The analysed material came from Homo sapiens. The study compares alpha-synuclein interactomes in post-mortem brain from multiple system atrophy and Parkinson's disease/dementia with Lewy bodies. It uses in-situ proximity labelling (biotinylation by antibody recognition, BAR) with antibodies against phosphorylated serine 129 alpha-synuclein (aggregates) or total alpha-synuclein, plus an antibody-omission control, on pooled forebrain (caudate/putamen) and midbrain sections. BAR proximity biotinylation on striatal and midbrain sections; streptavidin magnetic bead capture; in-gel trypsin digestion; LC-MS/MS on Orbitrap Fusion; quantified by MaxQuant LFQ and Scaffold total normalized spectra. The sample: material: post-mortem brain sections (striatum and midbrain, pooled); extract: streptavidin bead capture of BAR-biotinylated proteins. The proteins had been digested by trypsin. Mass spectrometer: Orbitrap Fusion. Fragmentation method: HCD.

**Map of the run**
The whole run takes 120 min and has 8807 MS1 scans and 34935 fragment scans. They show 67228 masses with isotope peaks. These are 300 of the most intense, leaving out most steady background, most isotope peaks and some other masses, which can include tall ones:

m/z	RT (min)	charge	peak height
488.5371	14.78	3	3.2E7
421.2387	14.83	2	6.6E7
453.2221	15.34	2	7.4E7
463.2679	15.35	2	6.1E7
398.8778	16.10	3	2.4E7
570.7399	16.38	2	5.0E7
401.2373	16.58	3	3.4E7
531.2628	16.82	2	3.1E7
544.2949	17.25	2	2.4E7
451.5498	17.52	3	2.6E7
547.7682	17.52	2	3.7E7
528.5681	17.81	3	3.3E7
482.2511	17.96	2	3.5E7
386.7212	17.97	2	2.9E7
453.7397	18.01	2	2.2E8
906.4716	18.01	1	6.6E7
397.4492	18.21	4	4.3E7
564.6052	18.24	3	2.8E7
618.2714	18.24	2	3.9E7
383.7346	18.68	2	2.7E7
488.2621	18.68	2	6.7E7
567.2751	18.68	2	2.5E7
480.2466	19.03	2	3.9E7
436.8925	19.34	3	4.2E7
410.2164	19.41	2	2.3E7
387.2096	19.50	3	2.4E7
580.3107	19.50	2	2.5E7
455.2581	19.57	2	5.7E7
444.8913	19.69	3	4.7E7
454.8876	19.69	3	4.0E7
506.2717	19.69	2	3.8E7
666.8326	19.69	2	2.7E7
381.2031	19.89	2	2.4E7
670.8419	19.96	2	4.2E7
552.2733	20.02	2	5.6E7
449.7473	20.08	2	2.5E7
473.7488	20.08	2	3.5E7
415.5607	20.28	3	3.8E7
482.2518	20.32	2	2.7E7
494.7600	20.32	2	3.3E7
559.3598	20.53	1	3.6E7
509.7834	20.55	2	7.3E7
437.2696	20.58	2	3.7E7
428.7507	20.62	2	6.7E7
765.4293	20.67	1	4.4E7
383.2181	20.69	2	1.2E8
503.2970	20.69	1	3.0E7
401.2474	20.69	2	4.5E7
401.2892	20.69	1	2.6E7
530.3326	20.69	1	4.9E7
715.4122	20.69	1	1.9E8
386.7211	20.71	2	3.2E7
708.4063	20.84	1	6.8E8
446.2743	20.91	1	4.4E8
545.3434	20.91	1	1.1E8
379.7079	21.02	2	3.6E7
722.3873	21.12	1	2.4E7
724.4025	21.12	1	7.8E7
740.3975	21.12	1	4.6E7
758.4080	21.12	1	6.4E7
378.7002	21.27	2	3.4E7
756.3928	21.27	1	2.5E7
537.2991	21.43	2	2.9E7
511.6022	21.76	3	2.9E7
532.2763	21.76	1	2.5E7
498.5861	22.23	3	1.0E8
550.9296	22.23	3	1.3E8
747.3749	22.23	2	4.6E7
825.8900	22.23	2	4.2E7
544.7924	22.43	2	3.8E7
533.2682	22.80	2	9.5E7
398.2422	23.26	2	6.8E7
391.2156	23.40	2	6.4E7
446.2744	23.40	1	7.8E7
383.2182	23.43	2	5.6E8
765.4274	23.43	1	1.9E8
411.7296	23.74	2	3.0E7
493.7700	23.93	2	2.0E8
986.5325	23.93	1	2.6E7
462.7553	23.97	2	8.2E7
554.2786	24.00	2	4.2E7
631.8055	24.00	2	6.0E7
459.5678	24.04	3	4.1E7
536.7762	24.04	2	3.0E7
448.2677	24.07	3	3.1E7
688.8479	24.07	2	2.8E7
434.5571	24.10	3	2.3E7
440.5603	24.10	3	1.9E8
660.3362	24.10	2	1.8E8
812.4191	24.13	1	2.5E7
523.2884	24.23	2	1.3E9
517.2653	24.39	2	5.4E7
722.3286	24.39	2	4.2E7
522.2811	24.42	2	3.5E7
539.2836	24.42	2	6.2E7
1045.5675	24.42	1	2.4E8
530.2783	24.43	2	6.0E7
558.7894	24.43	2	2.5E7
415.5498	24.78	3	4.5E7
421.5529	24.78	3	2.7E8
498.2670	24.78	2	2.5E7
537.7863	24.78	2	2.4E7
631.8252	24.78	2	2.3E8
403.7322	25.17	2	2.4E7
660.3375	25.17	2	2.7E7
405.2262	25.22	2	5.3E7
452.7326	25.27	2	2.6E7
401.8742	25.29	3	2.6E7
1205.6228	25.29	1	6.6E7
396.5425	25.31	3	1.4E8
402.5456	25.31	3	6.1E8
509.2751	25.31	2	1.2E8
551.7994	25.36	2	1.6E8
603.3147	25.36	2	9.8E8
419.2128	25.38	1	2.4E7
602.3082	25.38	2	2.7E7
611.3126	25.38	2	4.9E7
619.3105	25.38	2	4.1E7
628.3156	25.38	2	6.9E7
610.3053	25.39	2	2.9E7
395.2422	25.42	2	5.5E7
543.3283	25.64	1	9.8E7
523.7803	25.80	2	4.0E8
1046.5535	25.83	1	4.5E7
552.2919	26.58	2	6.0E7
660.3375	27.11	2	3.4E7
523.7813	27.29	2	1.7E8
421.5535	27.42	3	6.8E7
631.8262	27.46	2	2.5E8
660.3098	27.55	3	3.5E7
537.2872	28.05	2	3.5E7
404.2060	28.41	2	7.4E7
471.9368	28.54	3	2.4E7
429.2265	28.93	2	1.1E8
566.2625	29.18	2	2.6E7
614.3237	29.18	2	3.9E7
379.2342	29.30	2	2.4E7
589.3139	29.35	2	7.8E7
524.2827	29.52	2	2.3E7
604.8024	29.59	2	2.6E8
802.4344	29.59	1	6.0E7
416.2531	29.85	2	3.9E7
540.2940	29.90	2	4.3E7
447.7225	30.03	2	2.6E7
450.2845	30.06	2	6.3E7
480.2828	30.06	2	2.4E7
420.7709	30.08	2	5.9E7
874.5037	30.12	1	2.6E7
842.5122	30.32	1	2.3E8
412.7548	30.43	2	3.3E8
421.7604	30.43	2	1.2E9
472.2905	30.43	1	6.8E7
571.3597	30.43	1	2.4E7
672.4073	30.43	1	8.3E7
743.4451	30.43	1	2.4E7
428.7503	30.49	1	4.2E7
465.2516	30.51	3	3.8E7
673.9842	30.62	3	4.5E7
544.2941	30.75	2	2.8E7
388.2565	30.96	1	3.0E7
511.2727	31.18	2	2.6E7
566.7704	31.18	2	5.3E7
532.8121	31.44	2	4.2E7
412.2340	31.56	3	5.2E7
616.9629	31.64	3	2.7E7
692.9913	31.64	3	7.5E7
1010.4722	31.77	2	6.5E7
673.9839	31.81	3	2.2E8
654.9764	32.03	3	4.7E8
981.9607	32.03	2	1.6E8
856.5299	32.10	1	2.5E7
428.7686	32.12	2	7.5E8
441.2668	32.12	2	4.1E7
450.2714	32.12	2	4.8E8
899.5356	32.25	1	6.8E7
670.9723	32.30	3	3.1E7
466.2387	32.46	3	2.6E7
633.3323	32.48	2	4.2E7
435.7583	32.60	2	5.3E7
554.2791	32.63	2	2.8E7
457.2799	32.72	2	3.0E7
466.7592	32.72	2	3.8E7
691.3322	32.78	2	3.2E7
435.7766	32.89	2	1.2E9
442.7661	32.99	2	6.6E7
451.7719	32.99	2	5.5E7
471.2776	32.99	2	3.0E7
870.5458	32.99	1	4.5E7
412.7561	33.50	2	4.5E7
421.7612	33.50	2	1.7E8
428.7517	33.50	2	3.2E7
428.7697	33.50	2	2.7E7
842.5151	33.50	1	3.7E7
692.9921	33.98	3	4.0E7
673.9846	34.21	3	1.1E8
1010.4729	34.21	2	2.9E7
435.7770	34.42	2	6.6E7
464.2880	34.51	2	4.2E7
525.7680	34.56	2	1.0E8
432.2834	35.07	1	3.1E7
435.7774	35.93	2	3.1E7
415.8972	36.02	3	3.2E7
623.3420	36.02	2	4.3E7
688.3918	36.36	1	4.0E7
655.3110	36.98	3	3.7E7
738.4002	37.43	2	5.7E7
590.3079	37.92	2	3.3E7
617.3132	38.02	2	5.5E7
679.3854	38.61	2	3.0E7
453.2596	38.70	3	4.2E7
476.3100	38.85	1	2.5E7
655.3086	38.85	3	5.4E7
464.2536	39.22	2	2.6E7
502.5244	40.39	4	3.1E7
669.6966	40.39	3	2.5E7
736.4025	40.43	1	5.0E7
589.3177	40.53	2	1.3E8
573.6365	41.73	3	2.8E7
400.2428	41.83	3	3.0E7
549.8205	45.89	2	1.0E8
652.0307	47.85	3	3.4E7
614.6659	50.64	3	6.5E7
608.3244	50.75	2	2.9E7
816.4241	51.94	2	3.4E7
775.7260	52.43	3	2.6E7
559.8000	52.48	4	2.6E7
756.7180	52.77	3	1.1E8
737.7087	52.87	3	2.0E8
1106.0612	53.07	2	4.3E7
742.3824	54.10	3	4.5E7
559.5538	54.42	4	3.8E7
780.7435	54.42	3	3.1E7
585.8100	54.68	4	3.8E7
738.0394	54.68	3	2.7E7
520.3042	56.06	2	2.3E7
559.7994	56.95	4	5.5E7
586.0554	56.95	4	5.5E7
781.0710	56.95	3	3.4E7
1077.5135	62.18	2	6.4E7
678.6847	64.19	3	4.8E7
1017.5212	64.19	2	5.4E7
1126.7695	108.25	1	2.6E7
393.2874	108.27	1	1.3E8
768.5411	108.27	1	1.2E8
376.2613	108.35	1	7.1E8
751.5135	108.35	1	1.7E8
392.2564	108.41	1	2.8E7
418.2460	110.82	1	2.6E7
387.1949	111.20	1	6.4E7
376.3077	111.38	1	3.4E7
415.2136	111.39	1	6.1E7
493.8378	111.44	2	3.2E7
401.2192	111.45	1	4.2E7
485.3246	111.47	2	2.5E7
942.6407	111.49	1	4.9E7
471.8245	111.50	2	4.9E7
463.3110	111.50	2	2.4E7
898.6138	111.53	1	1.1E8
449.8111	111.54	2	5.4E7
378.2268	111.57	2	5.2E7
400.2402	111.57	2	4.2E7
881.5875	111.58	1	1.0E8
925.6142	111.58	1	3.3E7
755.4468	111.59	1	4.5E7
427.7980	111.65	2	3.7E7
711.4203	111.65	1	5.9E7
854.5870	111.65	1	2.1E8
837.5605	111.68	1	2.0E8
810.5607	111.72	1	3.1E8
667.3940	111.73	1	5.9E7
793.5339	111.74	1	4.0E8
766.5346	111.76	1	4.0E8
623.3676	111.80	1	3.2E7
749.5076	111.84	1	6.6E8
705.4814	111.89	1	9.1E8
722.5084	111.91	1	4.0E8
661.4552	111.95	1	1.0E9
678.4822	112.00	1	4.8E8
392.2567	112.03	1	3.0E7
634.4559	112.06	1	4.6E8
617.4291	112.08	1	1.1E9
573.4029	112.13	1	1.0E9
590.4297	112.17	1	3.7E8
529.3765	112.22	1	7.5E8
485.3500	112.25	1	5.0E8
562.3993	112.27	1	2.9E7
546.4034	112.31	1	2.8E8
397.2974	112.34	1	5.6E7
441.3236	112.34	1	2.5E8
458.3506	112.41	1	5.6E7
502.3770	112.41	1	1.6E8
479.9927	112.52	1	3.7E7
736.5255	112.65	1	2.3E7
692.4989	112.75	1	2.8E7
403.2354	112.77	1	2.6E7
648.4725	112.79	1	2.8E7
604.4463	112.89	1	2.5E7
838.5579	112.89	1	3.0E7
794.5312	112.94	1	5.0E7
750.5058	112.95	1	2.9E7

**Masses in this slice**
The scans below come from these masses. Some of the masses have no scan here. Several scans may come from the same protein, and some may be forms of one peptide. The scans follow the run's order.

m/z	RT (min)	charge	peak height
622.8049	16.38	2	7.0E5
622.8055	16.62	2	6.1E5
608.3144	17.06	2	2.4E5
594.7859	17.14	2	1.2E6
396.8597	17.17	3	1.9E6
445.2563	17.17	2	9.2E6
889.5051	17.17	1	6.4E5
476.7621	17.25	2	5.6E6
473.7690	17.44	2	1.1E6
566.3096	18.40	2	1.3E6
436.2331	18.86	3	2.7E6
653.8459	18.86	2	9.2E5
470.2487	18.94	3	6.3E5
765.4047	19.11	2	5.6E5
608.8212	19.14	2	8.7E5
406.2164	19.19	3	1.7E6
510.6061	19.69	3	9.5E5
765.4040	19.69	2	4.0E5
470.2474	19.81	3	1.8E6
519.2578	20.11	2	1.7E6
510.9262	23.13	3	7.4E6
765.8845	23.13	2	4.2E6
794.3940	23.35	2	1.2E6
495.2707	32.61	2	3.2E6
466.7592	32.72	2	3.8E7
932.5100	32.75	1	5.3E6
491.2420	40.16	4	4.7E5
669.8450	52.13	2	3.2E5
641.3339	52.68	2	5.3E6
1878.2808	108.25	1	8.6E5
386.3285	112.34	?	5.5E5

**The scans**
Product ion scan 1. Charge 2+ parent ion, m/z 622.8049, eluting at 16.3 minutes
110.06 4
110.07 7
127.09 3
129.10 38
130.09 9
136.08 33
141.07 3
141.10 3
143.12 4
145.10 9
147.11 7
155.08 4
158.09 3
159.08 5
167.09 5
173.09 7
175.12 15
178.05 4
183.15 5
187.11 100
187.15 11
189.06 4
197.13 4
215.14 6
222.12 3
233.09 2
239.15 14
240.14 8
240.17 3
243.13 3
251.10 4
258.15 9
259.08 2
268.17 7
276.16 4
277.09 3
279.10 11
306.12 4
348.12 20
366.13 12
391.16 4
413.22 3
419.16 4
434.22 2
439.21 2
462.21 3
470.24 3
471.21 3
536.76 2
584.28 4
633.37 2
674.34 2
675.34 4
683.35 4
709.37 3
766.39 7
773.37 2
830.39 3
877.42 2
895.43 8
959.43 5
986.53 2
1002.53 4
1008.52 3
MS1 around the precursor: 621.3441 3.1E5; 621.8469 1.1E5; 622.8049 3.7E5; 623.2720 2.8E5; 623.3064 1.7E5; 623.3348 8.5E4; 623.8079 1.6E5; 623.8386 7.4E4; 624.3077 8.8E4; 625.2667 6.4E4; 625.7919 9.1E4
Leading candidate: unassigned

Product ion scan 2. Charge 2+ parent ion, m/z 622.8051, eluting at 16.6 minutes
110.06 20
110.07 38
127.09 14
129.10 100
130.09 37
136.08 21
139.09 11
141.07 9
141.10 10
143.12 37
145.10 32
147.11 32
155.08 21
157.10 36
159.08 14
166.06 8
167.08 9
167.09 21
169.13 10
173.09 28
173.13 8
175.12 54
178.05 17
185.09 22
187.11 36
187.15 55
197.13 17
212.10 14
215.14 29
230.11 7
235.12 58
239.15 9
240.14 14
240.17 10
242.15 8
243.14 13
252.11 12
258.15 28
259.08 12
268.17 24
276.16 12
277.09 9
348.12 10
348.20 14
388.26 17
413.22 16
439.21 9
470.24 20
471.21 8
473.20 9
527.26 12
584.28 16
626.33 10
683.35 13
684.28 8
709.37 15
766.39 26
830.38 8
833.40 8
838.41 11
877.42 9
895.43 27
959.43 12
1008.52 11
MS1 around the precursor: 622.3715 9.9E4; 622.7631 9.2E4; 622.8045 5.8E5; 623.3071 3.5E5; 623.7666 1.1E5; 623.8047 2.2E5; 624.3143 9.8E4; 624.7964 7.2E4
Leading candidate: no confident match

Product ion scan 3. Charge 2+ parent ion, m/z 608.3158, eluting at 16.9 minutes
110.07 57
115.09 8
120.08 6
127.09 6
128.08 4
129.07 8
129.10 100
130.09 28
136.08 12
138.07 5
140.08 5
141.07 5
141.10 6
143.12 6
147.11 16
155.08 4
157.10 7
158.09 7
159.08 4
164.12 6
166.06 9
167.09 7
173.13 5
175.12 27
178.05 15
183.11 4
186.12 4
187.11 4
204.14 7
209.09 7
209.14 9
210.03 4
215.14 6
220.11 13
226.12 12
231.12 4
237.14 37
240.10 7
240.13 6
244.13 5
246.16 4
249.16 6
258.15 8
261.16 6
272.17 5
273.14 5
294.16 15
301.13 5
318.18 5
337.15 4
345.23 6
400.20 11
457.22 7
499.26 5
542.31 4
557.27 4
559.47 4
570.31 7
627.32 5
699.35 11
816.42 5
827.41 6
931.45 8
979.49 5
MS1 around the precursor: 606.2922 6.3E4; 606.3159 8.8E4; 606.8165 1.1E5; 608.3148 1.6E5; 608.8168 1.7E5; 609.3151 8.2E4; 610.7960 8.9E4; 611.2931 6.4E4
Leading candidate: VHYLE[Carbamidomethyl]QQNK (confidence 0.65)
Peak annotations:
147.11 y1 +K
261.16 y2 +N
816.42 y6
979.49 y7 +Y
237.14 b2 +VH
400.20 b3 +Y
699.35 b5 +LE[Carbamidomethyl]
827.41 b6 +Q
129.10 y1-H2O
130.09 y1-NH3
244.13 y2-NH3
499.26 y4-H2O
209.14 a2
110.07 immonium H
136.08 immonium Y

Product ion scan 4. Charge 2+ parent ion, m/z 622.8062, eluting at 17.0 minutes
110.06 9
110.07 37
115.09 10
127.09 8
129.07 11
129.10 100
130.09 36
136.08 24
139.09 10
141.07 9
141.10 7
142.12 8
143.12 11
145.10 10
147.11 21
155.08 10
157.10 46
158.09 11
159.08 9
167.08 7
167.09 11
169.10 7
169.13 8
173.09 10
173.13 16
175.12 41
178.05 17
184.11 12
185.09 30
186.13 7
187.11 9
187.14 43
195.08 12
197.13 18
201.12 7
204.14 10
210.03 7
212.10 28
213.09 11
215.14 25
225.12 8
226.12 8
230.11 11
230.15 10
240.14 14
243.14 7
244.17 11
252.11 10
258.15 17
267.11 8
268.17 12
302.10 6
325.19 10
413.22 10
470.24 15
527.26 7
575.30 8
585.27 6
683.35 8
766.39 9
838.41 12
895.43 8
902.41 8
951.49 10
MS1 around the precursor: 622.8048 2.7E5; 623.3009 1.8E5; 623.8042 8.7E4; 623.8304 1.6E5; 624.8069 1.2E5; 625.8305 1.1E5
Leading candidate: [Carbamidomethyl]-ATLEM[Oxidation]VNHEK (confidence 0.35)
Peak annotations:
147.11 y1 +K
413.22 y3 +HE
527.26 y4 +N
902.41 y7 +EM[Oxidation]V
129.07 b1 +[Carbamidomethyl]-A
230.11 b2 +T
129.10 y1-H2O
130.09 y1-NH3
258.15 y2-H2O
838.41 y7-CH4SO
951.49 y8-CH4SO
212.10 b2-H2O
325.19 b3-H2O
110.07 immonium H

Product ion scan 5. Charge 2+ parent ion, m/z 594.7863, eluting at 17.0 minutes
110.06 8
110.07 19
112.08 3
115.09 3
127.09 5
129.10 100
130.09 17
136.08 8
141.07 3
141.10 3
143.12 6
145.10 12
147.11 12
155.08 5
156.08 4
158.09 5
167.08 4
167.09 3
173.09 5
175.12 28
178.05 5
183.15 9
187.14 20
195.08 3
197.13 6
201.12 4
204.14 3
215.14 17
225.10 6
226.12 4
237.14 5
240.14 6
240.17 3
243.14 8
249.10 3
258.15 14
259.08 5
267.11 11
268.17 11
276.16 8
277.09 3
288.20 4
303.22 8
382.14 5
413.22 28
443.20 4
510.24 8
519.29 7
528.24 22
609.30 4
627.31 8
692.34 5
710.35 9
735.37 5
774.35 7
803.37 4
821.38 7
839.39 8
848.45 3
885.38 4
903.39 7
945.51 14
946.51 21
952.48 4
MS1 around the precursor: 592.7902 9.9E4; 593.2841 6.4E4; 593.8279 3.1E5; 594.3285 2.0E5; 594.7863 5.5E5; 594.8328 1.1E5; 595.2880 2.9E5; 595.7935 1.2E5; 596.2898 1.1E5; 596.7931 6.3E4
Leading candidate: ATLEM[Oxidation]VN[Deamidated]HEK (confidence 0.99)
Peak annotations:
147.11 y1 +K
276.16 y2 +E
413.22 y3 +H
528.24 y4 +N[Deamidated]
627.31 y5 +V
774.35 y6 +M[Oxidation]
903.39 y7 +E
173.09 b2 +AT
129.10 y1-H2O
130.09 y1-NH3
258.15 y2-H2O
510.24 y4-H2O
609.30 y5-H2O
710.35 y6-CH4SO
839.39 y7-CH4SO
885.38 y7-H2O
443.20 y7-H2O 2+
952.48 y8-CH4SO
155.08 b2-H2O
268.17 b3-H2O
145.10 a2
382.14 internal N[Deamidated]HE
110.07 immonium H

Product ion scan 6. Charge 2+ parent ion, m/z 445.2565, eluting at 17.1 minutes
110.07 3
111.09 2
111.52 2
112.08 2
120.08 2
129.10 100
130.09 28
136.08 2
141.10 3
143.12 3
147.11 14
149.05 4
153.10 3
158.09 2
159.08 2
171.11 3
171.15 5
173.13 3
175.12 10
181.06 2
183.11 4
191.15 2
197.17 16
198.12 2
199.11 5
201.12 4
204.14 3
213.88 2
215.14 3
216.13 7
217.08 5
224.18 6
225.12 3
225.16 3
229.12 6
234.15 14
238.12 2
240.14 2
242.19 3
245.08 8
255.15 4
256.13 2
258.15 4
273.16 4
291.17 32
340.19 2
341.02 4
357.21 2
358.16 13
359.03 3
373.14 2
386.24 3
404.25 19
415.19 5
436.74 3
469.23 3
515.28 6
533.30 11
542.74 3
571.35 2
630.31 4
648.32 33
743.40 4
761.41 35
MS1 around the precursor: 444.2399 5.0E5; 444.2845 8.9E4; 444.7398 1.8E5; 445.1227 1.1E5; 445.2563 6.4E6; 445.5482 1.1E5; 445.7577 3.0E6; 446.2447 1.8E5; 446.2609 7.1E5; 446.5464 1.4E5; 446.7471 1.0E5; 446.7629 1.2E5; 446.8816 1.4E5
Leading candidate: KLDELGSK (confidence 0.99)
Peak annotations:
147.11 y1 +K
234.15 y2 +S
291.17 y3 +G
404.25 y4 +L
533.30 y5 +E
648.32 y6 +D
761.41 y7 +L
242.19 b2 +KL
357.21 b3 +D
743.40 b7
129.10 y1-H2O
130.09 y1-NH3
216.13 y2-H2O
273.16 y3-H2O
386.24 y4-H2O
515.28 y5-H2O
258.15 y5-H2O 2+
630.31 y6-H2O
224.18 b2-H2O
225.16 b2-NH3
340.19 b3-NH3
469.23 b4-NH3
436.74 p-NH3 2+
143.12 internal LG-CO
171.11 internal LG
201.12 internal LD-CO
217.08 internal DE-CO
229.12 internal LD
245.08 internal DE
358.16 internal LDE
415.19 internal DELG

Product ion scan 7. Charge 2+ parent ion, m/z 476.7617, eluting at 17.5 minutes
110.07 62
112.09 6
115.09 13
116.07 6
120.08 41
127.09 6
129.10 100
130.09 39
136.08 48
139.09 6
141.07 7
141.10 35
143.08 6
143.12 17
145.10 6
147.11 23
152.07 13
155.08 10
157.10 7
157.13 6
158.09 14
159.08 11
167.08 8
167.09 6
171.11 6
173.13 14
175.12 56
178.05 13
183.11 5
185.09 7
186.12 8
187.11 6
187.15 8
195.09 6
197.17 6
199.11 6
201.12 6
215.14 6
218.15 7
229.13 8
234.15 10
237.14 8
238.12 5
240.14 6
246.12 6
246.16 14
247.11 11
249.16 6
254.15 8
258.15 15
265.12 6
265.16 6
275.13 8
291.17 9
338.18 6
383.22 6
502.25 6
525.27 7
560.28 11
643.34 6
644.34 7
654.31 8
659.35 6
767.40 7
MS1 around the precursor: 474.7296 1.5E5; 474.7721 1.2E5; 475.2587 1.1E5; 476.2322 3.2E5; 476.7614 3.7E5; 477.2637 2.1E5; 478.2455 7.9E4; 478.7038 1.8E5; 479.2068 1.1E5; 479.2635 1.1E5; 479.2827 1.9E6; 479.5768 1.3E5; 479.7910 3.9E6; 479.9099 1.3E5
Leading candidate: unassigned

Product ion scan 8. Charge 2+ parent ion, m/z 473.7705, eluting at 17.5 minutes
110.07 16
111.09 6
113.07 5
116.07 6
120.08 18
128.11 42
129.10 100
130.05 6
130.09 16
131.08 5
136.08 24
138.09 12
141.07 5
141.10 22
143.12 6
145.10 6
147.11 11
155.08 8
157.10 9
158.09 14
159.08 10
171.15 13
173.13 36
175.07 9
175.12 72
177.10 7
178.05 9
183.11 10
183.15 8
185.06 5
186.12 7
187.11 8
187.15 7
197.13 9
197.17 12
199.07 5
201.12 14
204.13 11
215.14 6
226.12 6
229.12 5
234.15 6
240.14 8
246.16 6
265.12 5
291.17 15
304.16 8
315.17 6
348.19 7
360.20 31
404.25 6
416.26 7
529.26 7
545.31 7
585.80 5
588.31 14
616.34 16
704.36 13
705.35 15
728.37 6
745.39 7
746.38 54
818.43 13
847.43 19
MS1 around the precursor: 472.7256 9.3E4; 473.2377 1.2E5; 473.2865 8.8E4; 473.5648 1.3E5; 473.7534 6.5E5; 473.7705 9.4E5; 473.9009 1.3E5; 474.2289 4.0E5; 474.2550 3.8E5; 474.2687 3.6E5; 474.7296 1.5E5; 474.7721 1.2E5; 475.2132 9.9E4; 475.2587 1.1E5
Leading candidate: KIETRDGK (confidence 0.25); or KLD[Carbamidomethyl]ELGSK (confidence 0.20); or KLDE[Carbamidomethyl]LGSK (confidence 0.15)
Peak annotations (top candidate):
147.11 y1 +K
204.13 y2 +G
705.35 y6
818.43 y7 +I
129.10 y1-H2O
130.09 y1-NH3
186.12 y2-H2O
187.11 y2-NH3

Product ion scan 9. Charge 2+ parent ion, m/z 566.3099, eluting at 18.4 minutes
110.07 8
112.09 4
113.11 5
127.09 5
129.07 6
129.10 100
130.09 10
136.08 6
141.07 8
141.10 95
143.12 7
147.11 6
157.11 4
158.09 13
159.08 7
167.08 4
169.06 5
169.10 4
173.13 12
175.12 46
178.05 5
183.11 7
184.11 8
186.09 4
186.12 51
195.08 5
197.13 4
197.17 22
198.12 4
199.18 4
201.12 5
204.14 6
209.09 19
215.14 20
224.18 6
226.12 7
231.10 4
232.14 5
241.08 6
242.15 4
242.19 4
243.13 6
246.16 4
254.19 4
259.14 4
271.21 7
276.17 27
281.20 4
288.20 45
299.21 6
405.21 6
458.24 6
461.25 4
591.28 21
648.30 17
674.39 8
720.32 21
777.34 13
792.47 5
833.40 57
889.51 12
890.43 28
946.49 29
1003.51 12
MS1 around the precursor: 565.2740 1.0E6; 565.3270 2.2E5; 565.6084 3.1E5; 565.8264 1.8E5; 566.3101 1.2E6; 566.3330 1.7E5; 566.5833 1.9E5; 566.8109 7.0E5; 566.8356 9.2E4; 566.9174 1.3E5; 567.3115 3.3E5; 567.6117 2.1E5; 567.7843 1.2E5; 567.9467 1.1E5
Leading candidate: KLLEGE[Carbamidomethyl]ETR (confidence 0.40); or [Carbamidomethyl]-KLLEGEETR (confidence 0.20); or K[Carbamidomethyl]LLEGEETR (confidence 0.10)
Peak annotations (top candidate):
175.12 y1 +R
276.17 y2 +T
405.21 y3 +E
591.28 y4 +E[Carbamidomethyl]
648.30 y5 +G
777.34 y6 +E
890.43 y7 +L
1003.51 y8 +L
242.19 b2 +KL
157.11 y1-H2O
158.09 y1-NH3
259.14 y2-NH3
224.18 b2-H2O
112.09 immonium R-NH3

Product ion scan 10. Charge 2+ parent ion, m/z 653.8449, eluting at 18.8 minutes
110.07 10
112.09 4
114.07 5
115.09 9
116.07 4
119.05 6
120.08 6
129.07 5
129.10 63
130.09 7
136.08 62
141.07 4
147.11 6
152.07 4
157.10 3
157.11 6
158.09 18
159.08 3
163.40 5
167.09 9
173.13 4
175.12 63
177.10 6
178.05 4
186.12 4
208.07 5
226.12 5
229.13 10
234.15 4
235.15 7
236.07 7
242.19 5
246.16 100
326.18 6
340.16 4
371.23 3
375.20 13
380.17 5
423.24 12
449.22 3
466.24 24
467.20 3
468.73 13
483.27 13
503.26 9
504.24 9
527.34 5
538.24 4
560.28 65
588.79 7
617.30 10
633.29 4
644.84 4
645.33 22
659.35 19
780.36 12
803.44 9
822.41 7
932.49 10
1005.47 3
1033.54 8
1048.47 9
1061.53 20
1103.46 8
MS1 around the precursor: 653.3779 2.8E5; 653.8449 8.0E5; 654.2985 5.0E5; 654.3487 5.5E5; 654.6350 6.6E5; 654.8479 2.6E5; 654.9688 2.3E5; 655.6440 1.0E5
Leading candidate: LKERFEEEAR (confidence 0.99)
Peak annotations:
175.12 y1 +R
246.16 y2 +A
375.20 y3 +E
504.24 y4 +E
633.29 y5 +E
780.36 y6 +F
468.73 y7 2+ +R
242.19 b2 +LK
371.23 b3 +E
527.34 b4 +R
803.44 b6 +FE
932.49 b7 +E
1061.53 b8 +E
157.11 y1-H2O
158.09 y1-NH3
229.13 y2-NH3
1048.47 y8-NH3
588.79 y9-NH3 2+
1033.54 a8
644.84 p-H2O 2+
645.33 p-NH3 2+
112.09 immonium R-NH3
120.08 immonium F

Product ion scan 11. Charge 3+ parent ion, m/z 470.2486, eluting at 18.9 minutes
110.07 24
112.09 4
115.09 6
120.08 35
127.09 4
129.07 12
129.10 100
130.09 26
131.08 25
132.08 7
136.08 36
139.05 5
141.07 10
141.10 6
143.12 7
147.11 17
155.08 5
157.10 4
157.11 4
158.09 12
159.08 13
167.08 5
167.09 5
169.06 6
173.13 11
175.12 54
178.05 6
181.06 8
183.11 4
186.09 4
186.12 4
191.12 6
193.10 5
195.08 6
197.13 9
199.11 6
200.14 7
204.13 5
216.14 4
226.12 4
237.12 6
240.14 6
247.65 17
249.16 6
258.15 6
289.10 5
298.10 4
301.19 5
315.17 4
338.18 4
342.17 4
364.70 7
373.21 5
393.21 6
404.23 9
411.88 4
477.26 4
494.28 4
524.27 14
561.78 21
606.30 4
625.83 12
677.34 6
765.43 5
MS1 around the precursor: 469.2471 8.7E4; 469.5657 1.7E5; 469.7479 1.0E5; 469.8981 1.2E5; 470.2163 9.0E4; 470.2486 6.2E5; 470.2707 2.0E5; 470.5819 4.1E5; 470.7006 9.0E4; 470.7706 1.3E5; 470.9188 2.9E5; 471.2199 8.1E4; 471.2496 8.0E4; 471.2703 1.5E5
Leading candidate: SAKE[Carbamidomethyl]EIAEYRR (confidence 0.40); or SAKEE[Carbamidomethyl]IAEYRR (confidence 0.30)
Peak annotations (top candidate):
175.12 y1 +R
494.28 y3 +YR
247.65 y3 2+
404.23 y6 2+ +IAE
561.78 y8 2+ +E[Carbamidomethyl]E
625.83 y9 2+ +K
159.08 b2 +SA
237.12 b4 2+ +KE[Carbamidomethyl]
157.11 y1-H2O
158.09 y1-NH3
477.26 y3-NH3
606.30 y4-NH3
677.34 y5-NH3
141.07 b2-H2O
131.08 a2
112.09 immonium R-NH3
136.08 immonium Y

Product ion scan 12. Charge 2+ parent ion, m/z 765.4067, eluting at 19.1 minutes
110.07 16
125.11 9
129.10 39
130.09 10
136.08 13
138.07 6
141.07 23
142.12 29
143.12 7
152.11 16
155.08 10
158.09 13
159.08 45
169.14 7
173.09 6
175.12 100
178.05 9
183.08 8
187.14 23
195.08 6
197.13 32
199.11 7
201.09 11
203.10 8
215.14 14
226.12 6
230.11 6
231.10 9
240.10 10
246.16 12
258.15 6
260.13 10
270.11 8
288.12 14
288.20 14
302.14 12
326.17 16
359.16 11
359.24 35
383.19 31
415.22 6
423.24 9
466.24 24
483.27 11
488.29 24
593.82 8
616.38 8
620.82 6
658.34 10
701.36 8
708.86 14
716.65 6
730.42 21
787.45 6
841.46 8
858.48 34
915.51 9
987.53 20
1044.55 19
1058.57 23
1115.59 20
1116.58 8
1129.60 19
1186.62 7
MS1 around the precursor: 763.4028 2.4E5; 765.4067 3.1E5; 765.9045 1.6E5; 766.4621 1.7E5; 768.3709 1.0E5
Leading candidate: LTEAAE[Carbamidomethyl]QNKEAIR (confidence 0.70)
Peak annotations:
175.12 y1 +R
288.20 y2 +I
359.24 y3 +A
488.29 y4 +E
616.38 y5 +K
730.42 y6 +N
858.48 y7 +Q
1044.55 y8 +E[Carbamidomethyl]
1115.59 y9 +A
1186.62 y10 +A
593.82 y10 2+
658.34 y11 2+ +E
708.86 y12 2+ +T
215.14 b2 +LT
415.22 b4 +EA
158.09 y1-NH3
841.46 y7-NH3
197.13 b2-H2O
326.17 b3-H2O
187.14 a2
173.09 internal EA-CO
183.08 internal EA-H2O
201.09 internal EA
203.10 internal TE-CO
231.10 internal TE
258.15 internal KE
302.14 internal TEA

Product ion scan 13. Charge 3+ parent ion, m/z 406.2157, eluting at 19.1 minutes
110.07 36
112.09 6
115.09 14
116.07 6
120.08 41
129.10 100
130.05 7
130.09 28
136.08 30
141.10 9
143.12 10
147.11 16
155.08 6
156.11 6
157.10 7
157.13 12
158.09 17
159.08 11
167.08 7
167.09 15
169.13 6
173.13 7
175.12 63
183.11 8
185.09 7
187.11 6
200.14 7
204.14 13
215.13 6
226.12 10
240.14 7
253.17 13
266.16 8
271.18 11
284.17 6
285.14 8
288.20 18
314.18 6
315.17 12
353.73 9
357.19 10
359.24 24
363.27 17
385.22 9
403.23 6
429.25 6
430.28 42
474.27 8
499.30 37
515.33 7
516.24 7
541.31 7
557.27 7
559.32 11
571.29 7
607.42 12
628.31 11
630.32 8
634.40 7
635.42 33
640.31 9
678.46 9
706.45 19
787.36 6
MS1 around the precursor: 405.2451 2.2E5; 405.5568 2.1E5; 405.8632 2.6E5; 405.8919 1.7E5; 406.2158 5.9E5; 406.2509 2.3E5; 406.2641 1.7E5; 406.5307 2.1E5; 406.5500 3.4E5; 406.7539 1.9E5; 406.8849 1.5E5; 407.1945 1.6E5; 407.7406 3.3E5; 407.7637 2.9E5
Leading candidate: LRDD[Carbamidomethyl]TEAAIR (confidence 0.65); or LRD[Carbamidomethyl]DTEAAIR (confidence 0.10)
Peak annotations (top candidate):
175.12 y1 +R
288.20 y2 +I
359.24 y3 +A
430.28 y4 +A
559.32 y5 +E
385.22 b3 +LRD
557.27 b4 +D[Carbamidomethyl]
787.36 b6 +TE
158.09 y1-NH3
271.18 y2-NH3
541.31 y5-H2O
253.17 b2-NH3
640.31 b5-H2O
112.09 immonium R-NH3

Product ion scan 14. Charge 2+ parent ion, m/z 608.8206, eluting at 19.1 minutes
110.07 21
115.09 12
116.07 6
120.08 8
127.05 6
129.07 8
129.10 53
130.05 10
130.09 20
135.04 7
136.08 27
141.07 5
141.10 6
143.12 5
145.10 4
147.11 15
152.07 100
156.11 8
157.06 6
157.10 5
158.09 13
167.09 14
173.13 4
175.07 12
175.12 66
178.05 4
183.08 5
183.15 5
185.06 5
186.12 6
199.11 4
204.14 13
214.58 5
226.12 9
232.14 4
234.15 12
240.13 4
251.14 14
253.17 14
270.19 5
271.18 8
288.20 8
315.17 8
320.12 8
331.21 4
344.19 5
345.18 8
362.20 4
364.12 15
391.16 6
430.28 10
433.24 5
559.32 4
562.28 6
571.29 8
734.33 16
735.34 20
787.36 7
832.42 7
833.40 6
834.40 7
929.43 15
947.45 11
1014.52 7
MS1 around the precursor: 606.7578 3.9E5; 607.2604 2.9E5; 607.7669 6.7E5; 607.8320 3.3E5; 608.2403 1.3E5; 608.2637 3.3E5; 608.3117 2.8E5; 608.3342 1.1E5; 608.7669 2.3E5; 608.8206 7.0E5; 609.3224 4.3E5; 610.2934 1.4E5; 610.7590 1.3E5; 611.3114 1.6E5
Leading candidate: LRDD[Carbamidomethyl]TEAAIR (confidence 0.60); or LRDDTE[Carbamidomethyl]AAIR (confidence 0.05); or LRD[Carbamidomethyl]DTEAAIR (confidence 0.05)
Peak annotations (top candidate):
175.12 y1 +R
288.20 y2 +I
430.28 y4 +AA
559.32 y5 +E
832.42 y7 +D[Carbamidomethyl]T
947.45 y8 +D
270.19 b2 +LR
787.36 b6
929.43 b8 +AA
158.09 y1-NH3
271.18 y2-NH3
253.17 b2-NH3

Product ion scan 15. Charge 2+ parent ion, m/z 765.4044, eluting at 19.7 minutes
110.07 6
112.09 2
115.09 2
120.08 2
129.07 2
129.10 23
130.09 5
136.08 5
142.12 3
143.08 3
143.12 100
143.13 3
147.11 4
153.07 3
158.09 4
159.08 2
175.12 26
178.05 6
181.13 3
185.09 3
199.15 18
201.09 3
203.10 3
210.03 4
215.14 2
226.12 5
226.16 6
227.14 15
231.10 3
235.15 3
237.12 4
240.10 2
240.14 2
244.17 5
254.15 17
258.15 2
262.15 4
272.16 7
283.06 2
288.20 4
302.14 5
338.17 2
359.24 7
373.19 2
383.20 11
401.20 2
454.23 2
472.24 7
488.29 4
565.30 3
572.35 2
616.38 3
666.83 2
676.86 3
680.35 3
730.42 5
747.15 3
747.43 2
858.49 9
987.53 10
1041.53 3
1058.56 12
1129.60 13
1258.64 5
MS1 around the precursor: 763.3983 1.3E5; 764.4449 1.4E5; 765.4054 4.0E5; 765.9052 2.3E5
Leading candidate: [Carbamidomethyl]-LTEAAEQNKEAIR (confidence 0.90)
Peak annotations:
175.12 y1 +R
288.20 y2 +I
359.24 y3 +A
488.29 y4 +E
616.38 y5 +K
730.42 y6 +N
858.49 y7 +Q
987.53 y8 +E
1058.56 y9 +A
1129.60 y10 +A
565.30 y10 2+
1258.64 y11 +E
680.35 y12 2+ +T
272.16 b2 +[Carbamidomethyl]-LT
401.20 b3 +E
472.24 b4 +A
158.09 y1-NH3
1041.53 y9-NH3
254.15 b2-H2O
383.20 b3-H2O
454.23 b4-H2O
143.12 a1
244.17 a2
115.09 internal AA-CO
143.08 internal AA
201.09 internal EA
203.10 internal TE-CO
231.10 internal TE
240.14 internal KE-H2O
258.15 internal KE
302.14 internal TEA
112.09 immonium R-NH3

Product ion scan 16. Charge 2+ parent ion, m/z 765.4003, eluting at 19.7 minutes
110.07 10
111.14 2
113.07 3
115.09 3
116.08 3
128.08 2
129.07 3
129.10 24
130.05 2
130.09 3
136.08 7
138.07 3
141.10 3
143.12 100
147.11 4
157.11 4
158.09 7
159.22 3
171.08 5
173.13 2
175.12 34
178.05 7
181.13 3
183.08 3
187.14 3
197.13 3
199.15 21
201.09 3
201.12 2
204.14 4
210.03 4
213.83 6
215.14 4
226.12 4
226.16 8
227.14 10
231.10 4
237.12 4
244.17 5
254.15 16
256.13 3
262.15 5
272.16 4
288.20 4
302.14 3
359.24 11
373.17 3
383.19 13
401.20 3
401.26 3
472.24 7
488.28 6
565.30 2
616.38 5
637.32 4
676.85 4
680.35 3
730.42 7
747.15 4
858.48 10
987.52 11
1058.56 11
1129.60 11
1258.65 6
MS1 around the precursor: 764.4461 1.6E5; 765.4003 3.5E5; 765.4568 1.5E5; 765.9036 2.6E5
The same precursor as scan 15 and at about the same time. Shared peaks include scan 15's y6, y7, y8, y9, y10, y10 2+, y11 and y12 2+.
Leading candidate: [Carbamidomethyl]-LTEAAEQNKEAIR (confidence 0.90)
Peak annotations:
175.12 y1 +R
288.20 y2 +I
359.24 y3 +A
488.28 y4 +E
616.38 y5 +K
730.42 y6 +N
858.48 y7 +Q
987.52 y8 +E
1058.56 y9 +A
1129.60 y10 +A
565.30 y10 2+
1258.65 y11 +E
680.35 y12 2+ +T
272.16 b2 +[Carbamidomethyl]-LT
401.20 b3 +E
472.24 b4 +A
157.11 y1-H2O
158.09 y1-NH3
254.15 b2-H2O
383.19 b3-H2O
143.12 a1
244.17 a2
183.08 internal EA-H2O
201.09 internal EA
231.10 internal TE
302.14 internal TEA
373.17 internal TEAA

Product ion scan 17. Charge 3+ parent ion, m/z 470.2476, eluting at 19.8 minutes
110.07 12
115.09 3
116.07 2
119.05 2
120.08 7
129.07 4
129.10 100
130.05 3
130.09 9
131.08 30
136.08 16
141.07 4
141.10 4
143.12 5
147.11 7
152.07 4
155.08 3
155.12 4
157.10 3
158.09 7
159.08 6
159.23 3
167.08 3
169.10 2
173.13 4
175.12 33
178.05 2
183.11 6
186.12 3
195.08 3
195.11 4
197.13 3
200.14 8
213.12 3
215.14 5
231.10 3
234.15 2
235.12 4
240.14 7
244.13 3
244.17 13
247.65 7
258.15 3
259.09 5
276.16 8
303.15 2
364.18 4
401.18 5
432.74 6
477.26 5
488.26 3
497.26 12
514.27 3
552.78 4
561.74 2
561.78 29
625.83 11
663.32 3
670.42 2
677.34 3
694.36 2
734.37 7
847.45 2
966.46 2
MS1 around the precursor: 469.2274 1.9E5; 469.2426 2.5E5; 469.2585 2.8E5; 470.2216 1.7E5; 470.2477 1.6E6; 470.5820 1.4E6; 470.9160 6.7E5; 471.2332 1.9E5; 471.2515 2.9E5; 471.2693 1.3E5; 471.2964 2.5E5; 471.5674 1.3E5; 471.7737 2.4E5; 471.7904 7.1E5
Leading candidate: SAKEEIAE[Carbamidomethyl]YRR (confidence 0.75)
Peak annotations:
175.12 y1 +R
247.65 y3 2+ +YR
432.74 y6 2+ +IAE[Carbamidomethyl]
497.26 y7 2+ +E
561.78 y8 2+ +E
625.83 y9 2+ +K
159.08 b2 +SA
158.09 y1-NH3
477.26 y3-NH3
663.32 y4-NH3
734.37 y5-NH3
847.45 y6-NH3
488.26 y7-H2O 2+
552.78 y8-H2O 2+
141.07 b2-H2O
131.08 a2
136.08 immonium Y

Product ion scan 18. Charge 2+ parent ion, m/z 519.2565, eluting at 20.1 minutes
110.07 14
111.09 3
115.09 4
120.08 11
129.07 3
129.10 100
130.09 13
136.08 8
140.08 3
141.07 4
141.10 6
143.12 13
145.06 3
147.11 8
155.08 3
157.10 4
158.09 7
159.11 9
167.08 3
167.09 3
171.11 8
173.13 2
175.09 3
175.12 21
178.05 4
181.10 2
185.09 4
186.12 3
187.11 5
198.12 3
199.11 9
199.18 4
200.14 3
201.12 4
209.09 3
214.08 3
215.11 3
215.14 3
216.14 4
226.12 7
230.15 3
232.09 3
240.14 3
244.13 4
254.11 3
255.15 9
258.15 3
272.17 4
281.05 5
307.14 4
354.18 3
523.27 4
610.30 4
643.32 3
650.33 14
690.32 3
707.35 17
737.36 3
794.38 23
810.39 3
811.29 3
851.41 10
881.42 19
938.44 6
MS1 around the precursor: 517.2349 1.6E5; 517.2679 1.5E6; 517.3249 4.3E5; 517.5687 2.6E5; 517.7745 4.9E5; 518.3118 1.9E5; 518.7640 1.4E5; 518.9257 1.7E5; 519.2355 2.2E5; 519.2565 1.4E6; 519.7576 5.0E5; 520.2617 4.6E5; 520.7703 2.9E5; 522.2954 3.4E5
Leading candidate: none found

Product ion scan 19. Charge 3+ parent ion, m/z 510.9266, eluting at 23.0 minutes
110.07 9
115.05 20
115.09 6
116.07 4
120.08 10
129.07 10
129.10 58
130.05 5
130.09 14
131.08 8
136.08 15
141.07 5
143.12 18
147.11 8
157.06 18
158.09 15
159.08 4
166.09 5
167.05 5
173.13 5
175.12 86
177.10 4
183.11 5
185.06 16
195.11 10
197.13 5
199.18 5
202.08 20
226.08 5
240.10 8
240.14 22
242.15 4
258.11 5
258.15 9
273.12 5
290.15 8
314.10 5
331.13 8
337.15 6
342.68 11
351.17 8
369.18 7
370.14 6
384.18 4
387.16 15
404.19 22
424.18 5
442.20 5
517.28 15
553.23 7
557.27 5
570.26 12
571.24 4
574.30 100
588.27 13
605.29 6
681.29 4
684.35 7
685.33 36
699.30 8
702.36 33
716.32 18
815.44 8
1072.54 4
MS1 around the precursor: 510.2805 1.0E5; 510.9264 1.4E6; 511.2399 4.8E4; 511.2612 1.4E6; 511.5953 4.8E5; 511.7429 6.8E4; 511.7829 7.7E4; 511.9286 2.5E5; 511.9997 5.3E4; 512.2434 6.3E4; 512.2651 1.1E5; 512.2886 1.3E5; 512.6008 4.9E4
Leading candidate: SNEKEQLQGLNDR (confidence 0.99)
Peak annotations:
175.12 y1 +R
290.15 y2 +D
404.19 y3 +N
517.28 y4 +L
574.30 y5 +G
702.36 y6 +Q
815.44 y7 +L
1072.54 y9 +EQ
202.08 b2 +SN
331.13 b3 +E
588.27 b5 +KE
716.32 b6 +Q
158.09 y1-NH3
273.12 y2-NH3
387.16 y3-NH3
557.27 y5-NH3
684.35 y6-H2O
685.33 y6-NH3
342.68 y6-H2O 2+
185.06 b2-NH3
314.10 b3-NH3
442.20 b4-NH3
570.26 b5-H2O
571.24 b5-NH3
699.30 b6-NH3
240.10 internal EQ-H2O
240.14 internal EK-H2O
242.15 internal QL
258.11 internal EQ
258.15 internal EK

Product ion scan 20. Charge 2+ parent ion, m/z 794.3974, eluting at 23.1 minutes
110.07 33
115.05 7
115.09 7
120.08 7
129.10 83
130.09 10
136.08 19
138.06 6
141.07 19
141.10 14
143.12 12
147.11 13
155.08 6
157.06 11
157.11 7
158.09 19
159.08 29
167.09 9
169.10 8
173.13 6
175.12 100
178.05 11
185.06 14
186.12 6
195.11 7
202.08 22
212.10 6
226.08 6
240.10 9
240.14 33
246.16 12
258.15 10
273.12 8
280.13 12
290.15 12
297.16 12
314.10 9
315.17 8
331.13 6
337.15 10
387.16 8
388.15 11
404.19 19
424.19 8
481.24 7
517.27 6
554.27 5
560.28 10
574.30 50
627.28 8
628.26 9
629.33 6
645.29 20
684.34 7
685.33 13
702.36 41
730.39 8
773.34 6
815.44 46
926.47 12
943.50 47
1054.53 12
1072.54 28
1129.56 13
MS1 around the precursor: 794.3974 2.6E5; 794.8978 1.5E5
Leading candidate: SNEK[Carbamidomethyl]EQLQGLNDR (confidence 0.40); or SNEKE[Carbamidomethyl]QLQGLNDR (confidence 0.30)
Peak annotations (top candidate):
175.12 y1 +R
290.15 y2 +D
404.19 y3 +N
517.27 y4 +L
574.30 y5 +G
702.36 y6 +Q
815.44 y7 +L
943.50 y8 +Q
1072.54 y9 +E
629.33 y10 2+ +K[Carbamidomethyl]
202.08 b2 +SN
331.13 b3 +E
645.29 b5 +K[Carbamidomethyl]E
773.34 b6 +Q
157.11 y1-H2O
158.09 y1-NH3
273.12 y2-NH3
387.16 y3-NH3
684.34 y6-H2O
685.33 y6-NH3
926.47 y8-NH3
1054.53 y9-H2O
185.06 b2-NH3
314.10 b3-NH3
627.28 b5-H2O
628.26 b5-NH3
297.16 internal EK[Carbamidomethyl]-H2O
315.17 internal EK[Carbamidomethyl]

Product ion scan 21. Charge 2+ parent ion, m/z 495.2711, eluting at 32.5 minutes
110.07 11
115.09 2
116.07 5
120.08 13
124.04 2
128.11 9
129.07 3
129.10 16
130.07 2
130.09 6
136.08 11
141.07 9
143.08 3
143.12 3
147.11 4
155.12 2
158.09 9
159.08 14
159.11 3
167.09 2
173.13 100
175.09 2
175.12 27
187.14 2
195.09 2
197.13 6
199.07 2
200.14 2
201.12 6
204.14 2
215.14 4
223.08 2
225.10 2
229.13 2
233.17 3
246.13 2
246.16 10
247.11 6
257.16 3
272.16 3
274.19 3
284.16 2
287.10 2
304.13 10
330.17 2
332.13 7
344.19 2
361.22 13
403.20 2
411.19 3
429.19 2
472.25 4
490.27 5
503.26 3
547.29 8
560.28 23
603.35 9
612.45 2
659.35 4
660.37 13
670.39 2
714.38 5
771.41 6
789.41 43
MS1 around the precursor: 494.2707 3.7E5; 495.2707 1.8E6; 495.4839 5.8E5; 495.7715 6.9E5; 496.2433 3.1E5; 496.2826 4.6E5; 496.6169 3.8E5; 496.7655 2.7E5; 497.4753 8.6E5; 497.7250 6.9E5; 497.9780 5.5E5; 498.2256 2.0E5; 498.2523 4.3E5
Leading candidate: SIELE[Carbamidomethyl]SVR (confidence 0.35); or SIE[Carbamidomethyl]LESVR (confidence 0.20)
Peak annotations (top candidate):
175.12 y1 +R
274.19 y2 +V
361.22 y3 +S
547.29 y4 +E[Carbamidomethyl]
660.37 y5 +L
789.41 y6 +E
201.12 b2 +SI
330.17 b3 +E
158.09 y1-NH3
257.16 y2-NH3
344.19 y3-NH3
771.41 y6-H2O
173.13 a2

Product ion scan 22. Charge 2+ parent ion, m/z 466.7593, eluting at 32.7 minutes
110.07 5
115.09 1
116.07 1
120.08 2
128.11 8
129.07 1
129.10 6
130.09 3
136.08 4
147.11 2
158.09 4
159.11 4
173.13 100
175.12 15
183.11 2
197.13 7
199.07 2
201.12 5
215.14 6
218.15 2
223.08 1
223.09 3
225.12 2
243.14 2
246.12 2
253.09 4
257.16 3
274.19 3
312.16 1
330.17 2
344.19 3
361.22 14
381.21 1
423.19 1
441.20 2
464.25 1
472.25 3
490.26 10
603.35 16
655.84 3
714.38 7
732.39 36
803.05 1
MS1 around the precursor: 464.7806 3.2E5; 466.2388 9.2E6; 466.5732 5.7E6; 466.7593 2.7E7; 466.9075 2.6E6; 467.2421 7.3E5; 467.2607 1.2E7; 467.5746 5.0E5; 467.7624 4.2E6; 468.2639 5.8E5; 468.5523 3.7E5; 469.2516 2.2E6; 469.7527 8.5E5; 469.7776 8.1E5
Leading candidate: SIELESVR (confidence 0.99)
Peak annotations:
175.12 y1 +R
274.19 y2 +V
361.22 y3 +S
490.26 y4 +E
603.35 y5 +L
732.39 y6 +E
201.12 b2 +SI
330.17 b3 +E
158.09 y1-NH3
257.16 y2-NH3
344.19 y3-NH3
472.25 y4-H2O
714.38 y6-H2O
183.11 b2-H2O
312.16 b3-H2O
173.13 a2
215.14 internal IE-CO
225.12 internal IE-H2O
243.14 internal IE

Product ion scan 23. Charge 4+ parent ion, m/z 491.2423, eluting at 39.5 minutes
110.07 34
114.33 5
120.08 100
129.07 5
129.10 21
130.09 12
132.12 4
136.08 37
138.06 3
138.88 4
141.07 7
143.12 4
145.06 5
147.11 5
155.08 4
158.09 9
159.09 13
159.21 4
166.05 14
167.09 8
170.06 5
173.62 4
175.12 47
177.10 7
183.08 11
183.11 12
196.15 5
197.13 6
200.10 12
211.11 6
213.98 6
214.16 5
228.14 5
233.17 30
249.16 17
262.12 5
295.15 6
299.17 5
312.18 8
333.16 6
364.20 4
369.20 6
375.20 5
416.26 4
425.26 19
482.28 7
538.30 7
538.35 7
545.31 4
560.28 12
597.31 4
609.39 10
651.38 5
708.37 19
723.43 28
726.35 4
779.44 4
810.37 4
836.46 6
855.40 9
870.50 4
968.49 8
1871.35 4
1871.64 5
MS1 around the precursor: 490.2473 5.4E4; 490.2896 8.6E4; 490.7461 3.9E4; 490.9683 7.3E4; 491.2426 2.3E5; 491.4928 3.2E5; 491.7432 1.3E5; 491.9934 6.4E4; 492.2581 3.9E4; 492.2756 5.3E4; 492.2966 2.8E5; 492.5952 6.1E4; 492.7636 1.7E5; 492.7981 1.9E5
Leading candidate: AQVQLDSDHLEED[Carbamidomethyl]IHR (confidence 0.65)
Peak annotations:
175.12 y1 +R
312.18 y2 +H
425.26 y3 +I
597.31 y4 +D[Carbamidomethyl]
726.35 y5 +E
855.40 y6 +E
968.49 y7 +L
200.10 b2 +AQ
299.17 b3 +V
158.09 y1-NH3
295.15 y2-NH3
183.08 b2-NH3
110.07 immonium H

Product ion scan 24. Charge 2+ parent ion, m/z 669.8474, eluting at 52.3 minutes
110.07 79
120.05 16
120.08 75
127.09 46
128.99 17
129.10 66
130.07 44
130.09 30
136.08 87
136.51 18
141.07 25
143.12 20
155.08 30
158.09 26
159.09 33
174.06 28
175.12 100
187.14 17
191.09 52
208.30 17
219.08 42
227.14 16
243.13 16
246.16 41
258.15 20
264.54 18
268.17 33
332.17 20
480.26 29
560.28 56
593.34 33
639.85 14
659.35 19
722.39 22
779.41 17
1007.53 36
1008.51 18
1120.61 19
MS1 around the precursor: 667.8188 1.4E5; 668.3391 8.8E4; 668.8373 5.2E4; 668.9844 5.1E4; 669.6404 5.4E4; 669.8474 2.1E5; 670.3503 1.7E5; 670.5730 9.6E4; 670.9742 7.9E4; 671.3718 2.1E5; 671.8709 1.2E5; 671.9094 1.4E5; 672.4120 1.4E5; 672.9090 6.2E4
Leading candidate: M[Oxidation]ALD[Carbamidomethyl]IEIAAYR (confidence 0.45); or M[Oxidation]ALDIE[Carbamidomethyl]IAAYR (confidence 0.30)
Peak annotations (top candidate):
175.12 y1 +R
480.26 y4 +AAY
593.34 y5 +I
722.39 y6 +E
1007.53 y8 +D[Carbamidomethyl]I
1120.61 y9 +L
219.08 b2 +M[Oxidation]A
332.17 b3 +L
158.09 y1-NH3
155.08 b2-CH4SO
268.17 b3-CH4SO
191.09 a2
136.08 immonium Y

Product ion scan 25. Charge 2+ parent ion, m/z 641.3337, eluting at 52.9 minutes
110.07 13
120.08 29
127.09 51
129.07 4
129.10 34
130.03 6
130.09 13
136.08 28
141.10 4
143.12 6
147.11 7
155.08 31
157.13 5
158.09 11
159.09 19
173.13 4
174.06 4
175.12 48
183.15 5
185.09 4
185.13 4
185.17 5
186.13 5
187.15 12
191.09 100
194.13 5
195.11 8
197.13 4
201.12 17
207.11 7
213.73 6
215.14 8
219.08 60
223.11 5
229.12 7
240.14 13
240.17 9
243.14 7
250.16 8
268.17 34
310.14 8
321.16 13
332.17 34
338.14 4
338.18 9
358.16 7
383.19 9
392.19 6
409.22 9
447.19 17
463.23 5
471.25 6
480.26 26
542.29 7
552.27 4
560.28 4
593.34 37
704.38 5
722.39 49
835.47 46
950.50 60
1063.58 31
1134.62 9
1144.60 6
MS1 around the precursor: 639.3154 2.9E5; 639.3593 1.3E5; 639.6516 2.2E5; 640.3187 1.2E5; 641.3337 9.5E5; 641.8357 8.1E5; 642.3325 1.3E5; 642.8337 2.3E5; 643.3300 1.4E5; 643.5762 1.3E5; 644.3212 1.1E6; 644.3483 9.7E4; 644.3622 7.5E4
Leading candidate: M[Oxidation]ALDIEIAAYR (confidence 0.99)
Peak annotations:
175.12 y1 +R
338.18 y2 +Y
409.22 y3 +A
480.26 y4 +A
593.34 y5 +I
722.39 y6 +E
835.47 y7 +I
950.50 y8 +D
1063.58 y9 +L
1134.62 y10 +A
219.08 b2 +M[Oxidation]A
332.17 b3 +L
447.19 b4 +D
560.28 b5 +I
158.09 y1-NH3
321.16 y2-NH3
392.19 y3-NH3
463.23 y4-NH3
704.38 y6-H2O
155.08 b2-CH4SO
268.17 b3-CH4SO
383.19 b4-CH4SO
191.09 a2
157.13 internal AL-CO
185.13 internal AL
201.12 internal LD-CO
215.14 internal IE-CO
229.12 internal LD
243.14 internal IE
358.16 internal DIE
471.25 internal LDIE
136.08 immonium Y

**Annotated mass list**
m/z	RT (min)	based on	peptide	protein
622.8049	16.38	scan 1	not assigned	-
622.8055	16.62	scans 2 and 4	[Carbamidomethyl]-ATLEM[Oxidation]VNHEK (only a guess)	NEFM, if the peptide is right
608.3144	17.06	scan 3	VHYLE[Carbamidomethyl]QQNK (uncertain)	NEFM, if the peptide is right
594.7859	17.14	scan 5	ATLEM[Oxidation]VN[Deamidated]HEK	NEFM
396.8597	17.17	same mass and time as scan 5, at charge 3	ATLEM[Oxidation]VN[Deamidated]HEK	NEFM
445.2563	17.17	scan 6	KLDELGSK	CLDN11
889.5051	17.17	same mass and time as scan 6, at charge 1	KLDELGSK	CLDN11
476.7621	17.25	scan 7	not assigned	-
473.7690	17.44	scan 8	KIETRDGK (only a guess)	-
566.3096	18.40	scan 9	KLLEGE[Carbamidomethyl]ETR (only a guess)	NEFM (or a close relative), if the peptide is right
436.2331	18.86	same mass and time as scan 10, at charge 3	LKERFEEEAR	NEFM
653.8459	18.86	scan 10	LKERFEEEAR	NEFM
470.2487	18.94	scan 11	SAKE[Carbamidomethyl]EIAEYRR (only a guess)	NEFM, if the peptide is right
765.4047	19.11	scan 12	LTEAAE[Carbamidomethyl]QNKEAIR (uncertain)	NEFM, if the peptide is right
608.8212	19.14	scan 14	LRDD[Carbamidomethyl]TEAAIR (uncertain)	NEFM, if the peptide is right
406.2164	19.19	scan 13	LRDD[Carbamidomethyl]TEAAIR (uncertain)	NEFM, if the peptide is right
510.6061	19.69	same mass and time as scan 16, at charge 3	[Carbamidomethyl]-LTEAAEQNKEAIR	NEFM
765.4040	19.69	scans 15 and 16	[Carbamidomethyl]-LTEAAEQNKEAIR	NEFM
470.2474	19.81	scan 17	SAKEEIAE[Carbamidomethyl]YRR (uncertain)	NEFM, if the peptide is right
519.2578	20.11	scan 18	not assigned	-
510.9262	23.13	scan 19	SNEKEQLQGLNDR	NEFM
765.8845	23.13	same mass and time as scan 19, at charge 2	SNEKEQLQGLNDR	NEFM
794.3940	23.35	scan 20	SNEK[Carbamidomethyl]EQLQGLNDR (only a guess)	NEFM, if the peptide is right
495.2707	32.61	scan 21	SIELE[Carbamidomethyl]SVR (only a guess)	NEFM, if the peptide is right
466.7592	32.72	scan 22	SIELESVR	NEFM
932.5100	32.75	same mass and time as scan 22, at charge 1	SIELESVR	NEFM
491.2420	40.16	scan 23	AQVQLDSDHLEED[Carbamidomethyl]IHR (uncertain)	NEFM, if the peptide is right
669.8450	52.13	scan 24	M[Oxidation]ALD[Carbamidomethyl]IEIAAYR (only a guess)	NEFM (or a close relative), if the peptide is right
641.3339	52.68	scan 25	M[Oxidation]ALDIEIAAYR	NEFM (or a close relative)
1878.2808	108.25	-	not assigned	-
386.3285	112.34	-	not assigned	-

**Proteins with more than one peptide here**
- Scans 5, 10, 15, 16, 19, 22 and 25: 6 peptides of Neurofilament medium polypeptide (NEFM, P07197). These scans cover residues 99-111, 159-168, 185-194, 299-311, 328-335 and 392-402 of its 916 residues. 1 of the peptides could also come from a close relative. Scans 3, 4, 9, 11, 12, 13, 14, 17, 20, 21, 23 and 24 may belong here too.